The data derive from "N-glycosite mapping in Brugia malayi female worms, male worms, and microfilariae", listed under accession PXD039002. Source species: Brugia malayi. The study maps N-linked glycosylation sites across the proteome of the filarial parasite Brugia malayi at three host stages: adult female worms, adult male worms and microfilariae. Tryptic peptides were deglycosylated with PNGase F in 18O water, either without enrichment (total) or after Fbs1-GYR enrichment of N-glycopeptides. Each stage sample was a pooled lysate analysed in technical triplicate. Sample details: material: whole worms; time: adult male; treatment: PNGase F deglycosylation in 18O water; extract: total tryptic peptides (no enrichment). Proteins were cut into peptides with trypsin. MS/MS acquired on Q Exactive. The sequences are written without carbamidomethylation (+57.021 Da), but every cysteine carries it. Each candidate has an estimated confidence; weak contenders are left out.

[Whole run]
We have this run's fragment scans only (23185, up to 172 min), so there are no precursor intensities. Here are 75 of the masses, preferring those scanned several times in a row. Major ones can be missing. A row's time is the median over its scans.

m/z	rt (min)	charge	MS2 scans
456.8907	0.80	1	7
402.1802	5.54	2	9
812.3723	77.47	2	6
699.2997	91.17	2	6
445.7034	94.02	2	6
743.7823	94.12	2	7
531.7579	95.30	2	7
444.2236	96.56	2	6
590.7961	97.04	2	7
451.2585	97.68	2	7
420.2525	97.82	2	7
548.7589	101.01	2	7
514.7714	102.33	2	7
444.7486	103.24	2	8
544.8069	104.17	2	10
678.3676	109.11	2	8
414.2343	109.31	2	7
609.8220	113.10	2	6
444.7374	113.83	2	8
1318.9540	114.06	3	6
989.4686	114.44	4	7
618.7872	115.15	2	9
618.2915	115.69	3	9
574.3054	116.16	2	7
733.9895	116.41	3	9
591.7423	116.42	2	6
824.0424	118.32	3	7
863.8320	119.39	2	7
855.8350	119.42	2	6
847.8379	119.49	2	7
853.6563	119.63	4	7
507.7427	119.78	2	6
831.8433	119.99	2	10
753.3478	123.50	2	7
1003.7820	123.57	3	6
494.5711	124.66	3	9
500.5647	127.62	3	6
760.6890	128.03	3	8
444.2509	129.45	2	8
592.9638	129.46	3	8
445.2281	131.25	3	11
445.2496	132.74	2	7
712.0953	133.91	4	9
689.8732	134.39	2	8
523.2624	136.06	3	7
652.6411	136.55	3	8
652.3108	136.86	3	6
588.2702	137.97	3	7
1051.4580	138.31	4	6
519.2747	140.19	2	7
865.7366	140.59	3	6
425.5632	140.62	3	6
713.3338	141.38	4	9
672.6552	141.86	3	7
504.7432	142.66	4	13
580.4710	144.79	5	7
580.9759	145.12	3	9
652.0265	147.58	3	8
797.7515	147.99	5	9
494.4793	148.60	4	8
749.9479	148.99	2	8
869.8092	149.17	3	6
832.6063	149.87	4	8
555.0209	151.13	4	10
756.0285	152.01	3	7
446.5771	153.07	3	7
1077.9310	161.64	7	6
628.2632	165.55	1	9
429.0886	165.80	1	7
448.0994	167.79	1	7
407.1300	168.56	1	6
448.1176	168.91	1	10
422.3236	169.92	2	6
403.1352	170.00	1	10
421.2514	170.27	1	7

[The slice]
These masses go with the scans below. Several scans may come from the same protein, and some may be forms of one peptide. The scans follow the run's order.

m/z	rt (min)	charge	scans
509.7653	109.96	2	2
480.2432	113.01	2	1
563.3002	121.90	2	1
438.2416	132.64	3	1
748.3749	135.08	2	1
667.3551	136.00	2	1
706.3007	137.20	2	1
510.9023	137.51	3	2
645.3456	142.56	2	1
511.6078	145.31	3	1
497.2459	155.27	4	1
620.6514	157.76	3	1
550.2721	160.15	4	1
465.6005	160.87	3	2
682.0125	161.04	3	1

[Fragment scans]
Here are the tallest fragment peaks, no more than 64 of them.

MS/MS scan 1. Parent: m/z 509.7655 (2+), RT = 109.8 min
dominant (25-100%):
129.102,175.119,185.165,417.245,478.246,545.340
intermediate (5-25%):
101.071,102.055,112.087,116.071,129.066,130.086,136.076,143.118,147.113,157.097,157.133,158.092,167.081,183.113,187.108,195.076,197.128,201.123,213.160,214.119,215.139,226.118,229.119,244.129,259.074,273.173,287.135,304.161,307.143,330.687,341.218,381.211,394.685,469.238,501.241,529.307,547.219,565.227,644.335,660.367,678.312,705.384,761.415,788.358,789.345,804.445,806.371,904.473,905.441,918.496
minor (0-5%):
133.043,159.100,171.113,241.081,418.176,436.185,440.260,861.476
Peak labels: y1 147.113, y2 307.143, y3 436.185, y4 565.227, y5 678.312, y6 806.371, y7 905.441, b2 213.160, b3 341.218, y1-H2O 129.102, y1-NH3 130.086, y3-H2O 418.176, y4-H2O 547.219, y6-H2O 788.358, y6-NH3 789.345, y6-H2O++ 394.685, a2 185.165, imm(Q) 101.071, imm(E) 102.055, imm(C(cam)) 133.043
Rank 1: IVQLEECK, confident
Protein: TAR DNA-binding protein 43 N-terminal domain-containing protein (Bm9363, A0A4E9F1C6)

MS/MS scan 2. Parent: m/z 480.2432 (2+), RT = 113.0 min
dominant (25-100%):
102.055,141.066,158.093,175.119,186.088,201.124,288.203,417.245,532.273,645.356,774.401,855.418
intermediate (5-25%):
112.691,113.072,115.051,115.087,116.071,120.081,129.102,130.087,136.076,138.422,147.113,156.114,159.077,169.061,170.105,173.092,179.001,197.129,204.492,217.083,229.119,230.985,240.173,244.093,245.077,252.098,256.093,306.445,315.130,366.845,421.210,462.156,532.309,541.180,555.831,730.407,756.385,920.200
Peak labels: y1 175.119, y2 288.203, y3 417.245, y4 532.273, y5 645.356, y6 774.401, b2 186.088, b3 315.130, y6-H2O 756.385, b2-NH3 169.061, a2 158.093, internal ID-CO 201.124, internal DE-CO 217.083, internal ID 229.119, internal DE 245.077, imm(E) 102.055
Rank 1: NAEIDELR, confident
Protein: TAR DNA-binding protein 43 N-terminal domain-containing protein (Bm9363, A0A4E9F1C6)

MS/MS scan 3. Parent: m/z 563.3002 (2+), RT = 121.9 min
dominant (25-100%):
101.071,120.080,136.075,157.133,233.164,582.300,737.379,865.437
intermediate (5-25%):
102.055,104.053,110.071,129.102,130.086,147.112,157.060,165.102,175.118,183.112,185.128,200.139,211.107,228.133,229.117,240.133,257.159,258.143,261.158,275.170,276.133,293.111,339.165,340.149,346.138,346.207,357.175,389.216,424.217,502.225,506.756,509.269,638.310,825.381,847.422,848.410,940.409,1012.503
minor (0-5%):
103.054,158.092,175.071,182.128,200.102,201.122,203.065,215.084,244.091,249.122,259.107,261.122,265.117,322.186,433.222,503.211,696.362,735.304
Peak labels: y1 147.112, y2 275.170, y3 346.207, y4 509.269, y5 638.310, y6 737.379, y7 865.437, y7++ 433.222, y8 1012.503, y8++ 506.756, b2 261.158, b3 389.216, y1-H2O 129.102, y1-NH3 130.086, y2-H2O 257.159, y2-NH3 258.143, y7-H2O 847.422, y7-NH3 848.410, y7-H2O++ 424.217, a2 233.164, internal AQ 200.102, internal QV-CO 200.139, internal VE-CO 201.122, internal VE-H2O 211.107, internal QV 228.133, internal VE 229.117, internal EY-CO 265.117, internal FQ 276.133, internal EY 293.111, internal QVE-H2O 339.165, internal QVE 357.175, imm(Q) 101.071, imm(E) 102.055, imm(F) 120.080, imm(Y) 136.075
Rank 1: IFQVEYAQK, confident
Protein: BMA-PAS-7 (Bma-pas-7, A0A0I9N568)

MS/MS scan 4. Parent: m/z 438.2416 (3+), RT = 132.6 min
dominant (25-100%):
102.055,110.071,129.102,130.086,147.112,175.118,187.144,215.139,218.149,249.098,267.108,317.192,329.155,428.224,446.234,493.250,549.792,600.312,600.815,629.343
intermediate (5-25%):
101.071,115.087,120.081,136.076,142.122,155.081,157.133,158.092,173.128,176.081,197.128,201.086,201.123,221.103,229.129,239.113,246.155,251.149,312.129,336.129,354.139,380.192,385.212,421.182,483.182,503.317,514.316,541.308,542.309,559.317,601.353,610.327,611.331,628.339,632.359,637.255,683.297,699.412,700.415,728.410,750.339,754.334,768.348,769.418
Peak labels: y1 147.112, y2 218.149, y5 503.317, y6 632.359, y7 769.418, y7++ 385.212, y9++ 493.250, y10++ 549.792, y11++ 600.312, b2 215.139, y1-H2O 129.102, y1-NH3 130.086, y2-NH3 201.123, b2-H2O 197.128, a2 187.144, internal SEH-H2O 336.129, internal SEH 354.139, internal SEHE 483.182, imm(E) 102.055, imm(H) 110.071, y11++ isotope 600.815
Rank 1: ITISEHEATIAK, confident
Protein: TAR DNA-binding protein 43 N-terminal domain-containing protein (Bm9363, A0A4E9F1C6)
Looks chimeric with: RGDVISVK, 2+, precursor 437.26. Ions: b3 329.155, b4 428.224, b5 541.308, b6 628.339

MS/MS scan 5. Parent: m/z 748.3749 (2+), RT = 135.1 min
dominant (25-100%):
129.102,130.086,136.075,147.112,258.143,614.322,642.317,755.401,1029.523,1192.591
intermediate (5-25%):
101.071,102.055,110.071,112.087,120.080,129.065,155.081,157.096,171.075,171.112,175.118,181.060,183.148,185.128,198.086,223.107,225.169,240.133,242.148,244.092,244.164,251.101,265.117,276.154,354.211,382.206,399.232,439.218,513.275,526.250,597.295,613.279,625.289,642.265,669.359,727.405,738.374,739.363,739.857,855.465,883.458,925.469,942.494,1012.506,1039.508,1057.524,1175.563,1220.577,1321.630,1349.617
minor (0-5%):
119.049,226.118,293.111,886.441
Peak labels: y1 147.112, y2 276.154, y3 439.218, y4 526.250, y5 613.279, b3 399.232, b4 513.275, b5 642.317, b6 755.401, b7 883.458, b9 1057.524, b10 1220.577, b11 1349.617, y1-H2O 129.102, y1-NH3 130.086, y2-H2O 258.143, y11-H2O 1321.630, b3-NH3 382.206, b5-NH3 625.289, b6-NH3 738.374, b9-H2O 1039.508, a5 614.322, a6 727.405, a7 855.465, a9 1029.523, a10 1192.591, parent-H2O++ 739.363, parent-NH3++ 739.857, internal SY-CO 223.107, internal LQ 242.148, internal EN 244.092, internal SY 251.101, internal YE-CO 265.117, internal YE 293.111, imm(Q) 101.071, imm(E) 102.055, imm(R-NH3) 112.087, imm(Y) 136.075
Rank 1: RLENELQSSYEK, confident
Protein: TAR DNA-binding protein 43 N-terminal domain-containing protein (Bm9363, A0A4E9F1C6)

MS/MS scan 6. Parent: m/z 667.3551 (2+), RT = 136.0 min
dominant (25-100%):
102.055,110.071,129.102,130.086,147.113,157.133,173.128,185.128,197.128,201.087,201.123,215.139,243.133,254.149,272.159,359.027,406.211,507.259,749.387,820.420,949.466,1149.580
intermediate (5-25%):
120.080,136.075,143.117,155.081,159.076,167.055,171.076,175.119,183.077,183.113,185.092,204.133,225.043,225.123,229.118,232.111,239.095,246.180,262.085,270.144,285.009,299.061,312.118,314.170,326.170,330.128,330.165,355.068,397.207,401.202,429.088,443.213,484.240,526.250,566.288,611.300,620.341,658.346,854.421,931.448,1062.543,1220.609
Peak labels: y1 147.113, y2 246.180, y3 406.211, y4 507.259, y5 620.341, y6 749.387, y7 820.420, y8 949.466, y9 1062.543, y10 1149.580, y11 1220.609, b2 185.128, b3 272.159, y1-H2O 129.102, y1-NH3 130.086, y8-H2O 931.448, y10-H2O++ 566.288, b3-H2O 254.149, a2 157.133, parent-H2O++ 658.346, internal AS 159.076, internal SL-CO 173.128, internal EA-H2O 183.077, internal SL-H2O 183.113, internal LT-H2O 197.128, internal EA 201.087, internal SL 201.123, internal LT 215.139, internal LE-H2O 225.123, internal LE 243.133, internal TC 262.085, internal EAE-H2O 312.118, internal LEA 314.170, internal EAE 330.128, internal SLE 330.165, internal ASLE 401.202, internal LEAE 443.213, imm(E) 102.055
Rank 1: IASLEAELTCVK, confident
Protein: TAR DNA-binding protein 43 N-terminal domain-containing protein (Bm9363, A0A4E9F1C6)

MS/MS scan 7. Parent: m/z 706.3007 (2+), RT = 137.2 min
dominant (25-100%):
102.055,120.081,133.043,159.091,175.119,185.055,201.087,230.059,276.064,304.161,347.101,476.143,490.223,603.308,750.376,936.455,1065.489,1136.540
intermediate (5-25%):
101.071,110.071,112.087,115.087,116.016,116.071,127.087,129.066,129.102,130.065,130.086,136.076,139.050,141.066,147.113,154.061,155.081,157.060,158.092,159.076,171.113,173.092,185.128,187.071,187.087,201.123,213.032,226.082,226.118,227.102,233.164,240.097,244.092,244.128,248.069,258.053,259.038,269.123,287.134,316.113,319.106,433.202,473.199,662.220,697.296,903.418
Peak labels: y1 175.119, y2 304.161, y3 433.202, y4 490.223, y5 603.308, y6 750.376, y7 936.455, y8 1065.489, y9 1136.540, b2 276.064, b3 347.101, b4 476.143, b5 662.220, y1-NH3 158.092, y2-NH3 287.134, y4-NH3 473.199, b2-H2O 258.053, a1 133.043, a2 248.069, a3 319.106, parent-H2O++ 697.296, internal DA-CO 159.076, internal LG 171.113, internal AE-CO 173.092, internal DA 187.071, internal AE 201.087, internal DAE 316.113, imm(E) 102.055, imm(R-NH3) 112.087, imm(F) 120.081, imm(W) 159.091
Rank 1: CDAEWFLGEER, confident
Protein: TAR DNA-binding protein 43 N-terminal domain-containing protein (Bm9363, A0A4E9F1C6)

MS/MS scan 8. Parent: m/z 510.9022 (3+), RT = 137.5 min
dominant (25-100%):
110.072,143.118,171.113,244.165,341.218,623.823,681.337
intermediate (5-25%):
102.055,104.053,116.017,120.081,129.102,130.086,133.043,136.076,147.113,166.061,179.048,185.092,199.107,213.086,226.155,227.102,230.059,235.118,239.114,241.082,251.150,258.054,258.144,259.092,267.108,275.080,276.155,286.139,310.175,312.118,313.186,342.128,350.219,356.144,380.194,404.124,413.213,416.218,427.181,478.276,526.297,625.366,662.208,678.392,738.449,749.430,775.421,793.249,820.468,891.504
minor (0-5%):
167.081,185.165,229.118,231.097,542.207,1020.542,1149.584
Peak labels: y1 147.113, y2 276.155, y3 413.213, y4 526.297, y5 625.366, y5++ 313.186, y6 738.449, b2 275.080, b3 404.124, b5 662.208, b6 793.249, y1-H2O 129.102, y1-NH3 130.086, y2-H2O 258.144, b2-NH3 258.054, a1 133.043, internal VLH 350.219, internal LHE 380.194, imm(E) 102.055, imm(M) 104.053, imm(H) 110.072
Rank 1: CNEEQ(deam)MIVLHEK, fairly confident
Protein: TAR DNA-binding protein 43 N-terminal domain-containing protein (Bm9363, A0A4E9F1C6)

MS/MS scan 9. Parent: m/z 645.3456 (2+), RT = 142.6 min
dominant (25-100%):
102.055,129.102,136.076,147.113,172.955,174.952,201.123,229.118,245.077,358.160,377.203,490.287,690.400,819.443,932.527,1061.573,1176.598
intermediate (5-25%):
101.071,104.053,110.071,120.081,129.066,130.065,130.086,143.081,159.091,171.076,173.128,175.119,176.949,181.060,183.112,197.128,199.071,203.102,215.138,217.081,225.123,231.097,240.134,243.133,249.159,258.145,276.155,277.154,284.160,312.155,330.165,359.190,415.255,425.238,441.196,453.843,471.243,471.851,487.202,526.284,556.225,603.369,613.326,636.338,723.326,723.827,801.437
Peak labels: y1 147.113, y2 276.155, y3 377.203, y4 490.287, y5 603.369, y6 690.400, y7 819.443, y8 932.527, y9 1061.573, y10 1176.598, b2 229.118, b3 358.160, b4 471.243, y1-H2O 129.102, y1-NH3 130.086, y2-H2O 258.145, y3-H2O 359.190, y7-H2O 801.437, a2 201.123, a3 330.165, parent-H2O++ 636.338, internal LT-H2O 197.128, internal ES-H2O 199.071, internal TE-CO 203.102, internal LT 215.138, internal ES 217.081, internal EL-H2O 225.123, internal TE 231.097, internal EL 243.133, internal DE 245.077, internal SILT 415.255, internal DELE 487.202, imm(E) 102.055
Rank 1: IDELESILTEK, confident
Protein: TAR DNA-binding protein 43 N-terminal domain-containing protein (Bm9363, A0A4E9F1C6)

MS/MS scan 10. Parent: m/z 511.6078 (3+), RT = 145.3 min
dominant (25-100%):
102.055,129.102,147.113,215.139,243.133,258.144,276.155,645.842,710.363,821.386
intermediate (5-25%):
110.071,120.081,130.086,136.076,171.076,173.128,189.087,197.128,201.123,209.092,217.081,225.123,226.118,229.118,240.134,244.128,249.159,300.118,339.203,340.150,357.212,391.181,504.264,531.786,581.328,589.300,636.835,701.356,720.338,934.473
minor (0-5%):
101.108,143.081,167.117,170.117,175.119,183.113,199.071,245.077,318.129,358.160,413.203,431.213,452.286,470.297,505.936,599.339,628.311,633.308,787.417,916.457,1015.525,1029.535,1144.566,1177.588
Peak labels: y1 147.113, y2 276.155, y3 391.181, y4 504.264, y5 633.308, y6 720.338, y7 821.386, y8 934.473, y9++ 531.786, y10 1177.588, y10++ 589.300, y11++ 645.842, y12++ 710.363, b2 243.133, b5 599.339, b9 1029.535, y1-H2O 129.102, y1-NH3 130.086, y2-H2O 258.144, y8-H2O 916.457, y11-H2O++ 636.835, y12-H2O++ 701.356, b2-H2O 225.123, b5-H2O 581.328, a2 215.139, internal TS-H2O 171.076, internal TS 189.087, internal SE-H2O 199.071, internal LD-CO 201.123, internal SE 217.081, internal LD 229.118, internal DK 244.128, internal DE 245.077, internal TSE-H2O 300.118, internal TSE 318.129, internal ELD-H2O 340.150, internal LDK 357.212, internal ELD 358.160, internal LTSE 431.213, internal LDKL 470.297, imm(K) 101.108, imm(E) 102.055
Rank 1: IELDKLTSEIDEK, confident
Protein: TAR DNA-binding protein 43 N-terminal domain-containing protein (Bm9363, A0A4E9F1C6)

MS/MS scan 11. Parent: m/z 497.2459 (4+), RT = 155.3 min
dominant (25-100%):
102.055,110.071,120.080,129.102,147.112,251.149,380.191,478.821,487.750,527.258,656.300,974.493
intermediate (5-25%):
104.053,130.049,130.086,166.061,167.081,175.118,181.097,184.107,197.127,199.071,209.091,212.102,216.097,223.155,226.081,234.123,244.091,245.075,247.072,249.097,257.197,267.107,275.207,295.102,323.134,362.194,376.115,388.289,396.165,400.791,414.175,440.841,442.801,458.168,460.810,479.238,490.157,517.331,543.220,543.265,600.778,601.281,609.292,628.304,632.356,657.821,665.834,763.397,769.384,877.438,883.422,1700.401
Peak labels: y1 147.112, y2 275.207, y3 388.289, y4 517.331, y5 632.356, y6 763.397, y7 877.438, y8 974.493, y8++ 487.750, y10++ 609.292, y11++ 665.834, b2 251.149, b3 380.191, b4 527.258, b5 656.300, b6 769.384, b7 883.422, y1-H2O 129.102, y1-NH3 130.086, y2-H2O 257.197, y8-NH3++ 479.238, y9-H2O++ 543.265, y10-NH3++ 600.778, a2 223.155, a5 628.304, internal PN-CO 184.107, internal PN 212.102, internal NE-CO 216.097, internal NE-H2O 226.081, internal NE 244.091, internal DE 245.075, internal MD 247.072, internal HE-H2O 249.097, internal HE 267.107, internal MDE 376.115, internal HEF-H2O 396.165, internal HEF 414.175, internal PNMD 458.168, internal NMDE 490.157, internal HEFE 543.220, imm(E) 102.055, imm(M) 104.053, imm(H) 110.071, imm(F) 120.080, y10-NH3++ isotope 601.281
Rank 1: LHEFELNEPNMDELKK, confident
Protein: TAR DNA-binding protein 43 N-terminal domain-containing protein (Bm9363, A0A4E9F1C6)

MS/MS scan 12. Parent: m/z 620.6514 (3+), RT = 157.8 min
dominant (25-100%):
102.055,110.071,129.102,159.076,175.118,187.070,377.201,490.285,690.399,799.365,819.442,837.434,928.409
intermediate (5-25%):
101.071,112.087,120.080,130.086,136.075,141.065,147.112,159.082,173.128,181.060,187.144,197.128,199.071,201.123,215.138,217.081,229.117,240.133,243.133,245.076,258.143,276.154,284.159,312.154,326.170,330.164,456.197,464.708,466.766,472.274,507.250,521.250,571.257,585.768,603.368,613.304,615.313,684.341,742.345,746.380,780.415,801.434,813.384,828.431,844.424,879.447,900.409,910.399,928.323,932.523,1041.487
Compared with scan 9, this peptide measures about 570.26 Da heavier. The peaks in common include that scan's y1, y2, y3, y4, y5, y6, y7 and y8. Moved by the same mass: scan 9's b2 to 799.365 (b7 here), b3 to 928.409 (b8 here), b4 to 1041.487 (b9 here).
Peak labels: y1 147.112, y2 276.154, y3 377.201, y4 490.285, y5 603.368, y6 690.399, y7 819.442, y8 932.523, y8++ 466.766, y13++ 780.415, y14++ 837.434, b2 187.070, b5 571.257, b6 684.341, b7 799.365, b8 928.409, b8++ 464.708, b9 1041.487, b9++ 521.250, b10++ 585.768, y1-H2O 129.102, y1-NH3 130.086, y2-H2O 258.143, y4-H2O 472.274, y7-H2O 801.434, y14-H2O++ 828.431, b8-H2O 910.399, b8-NH3++ 456.197, a2 159.076, a8 900.409, internal SI-CO 173.128, internal LT-CO 187.144, internal LT-H2O 197.128, internal ES-H2O 199.071, internal SI 201.123, internal LT 215.138, internal ES 217.081, internal ID 229.117, internal EL 243.133, internal DE 245.076, internal LES-H2O 312.154, internal LES 330.164, imm(E) 102.055, imm(R-NH3) 112.087
Rank 1: DANNRIDELESILTEK, confident
Protein: TAR DNA-binding protein 43 N-terminal domain-containing protein (Bm9363, A0A4E9F1C6)

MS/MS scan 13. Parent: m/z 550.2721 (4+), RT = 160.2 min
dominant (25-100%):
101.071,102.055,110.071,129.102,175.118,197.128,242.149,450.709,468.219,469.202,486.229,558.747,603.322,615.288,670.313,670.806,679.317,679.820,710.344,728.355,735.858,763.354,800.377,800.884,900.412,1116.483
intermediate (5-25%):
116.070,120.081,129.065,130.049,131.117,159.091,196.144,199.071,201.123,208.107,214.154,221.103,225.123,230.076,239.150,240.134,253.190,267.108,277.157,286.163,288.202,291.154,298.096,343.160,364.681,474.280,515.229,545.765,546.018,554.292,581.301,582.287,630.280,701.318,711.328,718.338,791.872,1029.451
Peak labels: y1 175.118, y2 288.202, y3 474.280, y4 603.322, y5 763.354, y6 900.412, y6++ 450.709, y7 1029.451, y7++ 515.229, y8 1116.483, y8++ 558.747, y9++ 615.288, y10++ 679.317, y11++ 735.858, y12++ 800.377, b4 486.229, b6 728.355, b6++ 364.681, y10-H2O++ 670.313, y10-NH3++ 670.806, y12-NH3++ 791.872, b2-H2O 239.150, b2-NH3 240.134, b2-H2O++ 120.081, b4-H2O 468.219, b4-NH3 469.202, b5-H2O 581.301, b5-NH3 582.287, b5-H2O++ 291.154, b6-H2O 710.344, b6-NH3 711.328, a1 101.071, parent-H2O++++ 545.765, parent-NH3++++ 546.018, internal LS 201.123, internal LQ-CO 214.154, internal ND 230.076, internal LQ 242.149, internal EH 267.108, internal HC 298.096, internal NDI 343.160, imm(E) 102.055, imm(H) 110.071, imm(W) 159.091, y10++ isotope 679.820, y12++ isotope 800.884
Rank 1: QKNDIELQLSEHCEWLR, confident
Protein: TAR DNA-binding protein 43 N-terminal domain-containing protein (Bm9363, A0A4E9F1C6)

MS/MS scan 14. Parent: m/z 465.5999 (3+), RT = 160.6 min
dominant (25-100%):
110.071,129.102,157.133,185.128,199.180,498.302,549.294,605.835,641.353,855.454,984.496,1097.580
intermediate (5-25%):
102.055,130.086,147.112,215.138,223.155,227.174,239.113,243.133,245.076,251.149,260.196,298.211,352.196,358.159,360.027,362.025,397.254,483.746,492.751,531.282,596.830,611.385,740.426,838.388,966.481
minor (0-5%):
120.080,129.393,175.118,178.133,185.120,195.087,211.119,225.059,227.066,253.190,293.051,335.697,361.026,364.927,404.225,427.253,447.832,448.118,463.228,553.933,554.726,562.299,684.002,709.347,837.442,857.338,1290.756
Peak labels: y1 147.112, y2 260.196, y3 397.254, y4 498.302, y5 611.385, y6 740.426, y7 855.454, y8 984.496, y8++ 492.751, y9 1097.580, y9++ 549.294, y10++ 605.835, y10+++ 404.225, y11++ 641.353, b2 185.128, b3 298.211, y1-H2O 129.102, y1-NH3 130.086, y7-H2O 837.442, y8-H2O 966.481, y8-H2O++ 483.746, y10-H2O++ 596.830, a2 157.133, internal IL-CO 199.180, internal TH-CO 211.119, internal LT 215.138, internal HL-CO 223.155, internal ED-H2O 227.066, internal IL 227.174, internal TH 239.113, internal LE 243.133, internal ED 245.076, internal HL 251.149, internal LTH 352.196, internal LED 358.159, internal AILE 427.253, imm(E) 102.055, imm(H) 110.071
Rank 1: IAILEDELTHLK, confident
Protein: TAR DNA-binding protein 43 N-terminal domain-containing protein (Bm9363, A0A4E9F1C6)

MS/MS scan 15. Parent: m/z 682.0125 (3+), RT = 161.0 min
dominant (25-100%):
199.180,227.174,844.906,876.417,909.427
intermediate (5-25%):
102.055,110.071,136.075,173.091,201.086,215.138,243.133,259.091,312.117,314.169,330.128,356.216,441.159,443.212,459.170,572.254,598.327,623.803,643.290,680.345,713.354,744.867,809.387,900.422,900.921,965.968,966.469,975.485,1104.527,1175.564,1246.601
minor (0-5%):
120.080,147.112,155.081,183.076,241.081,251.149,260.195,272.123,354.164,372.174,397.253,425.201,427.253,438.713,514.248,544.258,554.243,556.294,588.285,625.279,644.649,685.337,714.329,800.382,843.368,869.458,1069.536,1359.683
Peak labels: y1 147.112, y2 260.195, y3 397.253, y5 598.327, y6 713.354, y7 876.417, y7++ 438.713, y8 975.485, y9 1104.527, y10 1175.564, y10++ 588.285, y11 1246.601, y11++ 623.803, y12 1359.683, y12++ 680.345, y13++ 744.867, y14++ 809.387, y15++ 844.906, y16++ 909.427, y17++ 965.968, b2 227.174, b3 356.216, b4 427.253, b5 556.294, b6 685.337, b8 869.458, b10 1069.536, y9-NH3++ 544.258, y14-H2O++ 800.382, y16-H2O++ 900.422, y16-NH3++ 900.921, a2 199.180, internal EA-CO 173.091, internal EA-H2O 183.076, internal EA 201.086, internal LE-CO 215.138, internal EE-H2O 241.081, internal LE 243.133, internal HL 251.149, internal EE 259.091, internal AAE 272.123, internal EAE-H2O 312.117, internal LEA 314.169, internal EAE 330.128, internal EEL-H2O 354.164, internal EEL 372.174, internal LEAE 443.212, internal EAEE 459.170, imm(E) 102.055, imm(H) 110.071, imm(Y) 136.075, y17++ isotope 966.469
Rank 1: LLEAEELAAEVYDSNHLK, confident
Protein: TAR DNA-binding protein 43 N-terminal domain-containing protein (Bm9363, A0A4E9F1C6)

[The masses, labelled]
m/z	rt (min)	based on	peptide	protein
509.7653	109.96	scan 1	IVQLEECK	TAR DNA-binding protein 43 N-terminal domain-containing protein (A0A4E9F1C6)
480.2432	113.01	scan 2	NAEIDELR	TAR DNA-binding protein 43 N-terminal domain-containing protein (A0A4E9F1C6)
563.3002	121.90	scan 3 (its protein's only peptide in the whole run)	IFQVEYAQK	Bma-pas-7 (rests on one peptide)
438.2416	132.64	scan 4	ITISEHEATIAK	TAR DNA-binding protein 43 N-terminal domain-containing protein (A0A4E9F1C6)
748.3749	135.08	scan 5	RLENELQSSYEK	TAR DNA-binding protein 43 N-terminal domain-containing protein (A0A4E9F1C6)
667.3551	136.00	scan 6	IASLEAELTCVK	TAR DNA-binding protein 43 N-terminal domain-containing protein (A0A4E9F1C6)
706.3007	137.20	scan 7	CDAEWFLGEER	TAR DNA-binding protein 43 N-terminal domain-containing protein (A0A4E9F1C6)
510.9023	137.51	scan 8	CNEEQ(deam)MIVLHEK	TAR DNA-binding protein 43 N-terminal domain-containing protein (A0A4E9F1C6)
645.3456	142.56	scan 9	IDELESILTEK	TAR DNA-binding protein 43 N-terminal domain-containing protein (A0A4E9F1C6)
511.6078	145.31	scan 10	IELDKLTSEIDEK	TAR DNA-binding protein 43 N-terminal domain-containing protein (A0A4E9F1C6)
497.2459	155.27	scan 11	LHEFELNEPNMDELKK	TAR DNA-binding protein 43 N-terminal domain-containing protein (A0A4E9F1C6)
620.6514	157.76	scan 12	DANNRIDELESILTEK	TAR DNA-binding protein 43 N-terminal domain-containing protein (A0A4E9F1C6)
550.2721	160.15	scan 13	QKNDIELQLSEHCEWLR	TAR DNA-binding protein 43 N-terminal domain-containing protein (A0A4E9F1C6)
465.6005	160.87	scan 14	IAILEDELTHLK	TAR DNA-binding protein 43 N-terminal domain-containing protein (A0A4E9F1C6)
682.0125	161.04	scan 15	LLEAEELAAEVYDSNHLK	TAR DNA-binding protein 43 N-terminal domain-containing protein (A0A4E9F1C6)

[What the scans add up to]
- Scans 1, 2, 4, 5, 6, 7, 8, 9, 10, 11, 12, 13, 14 and 15: 14 peptides of TAR DNA-binding protein 43 N-terminal domain-containing protein (Bm9363, A0A4E9F1C6). These scans cover residues 635-650, 794-809, 819-830, 974-981, 1108-1115, 1253-1282, 1302-1312, 1322-1333, 1453-1469, 1475-1486, 1817-1829 and 1950-1961 of its 2219 residues.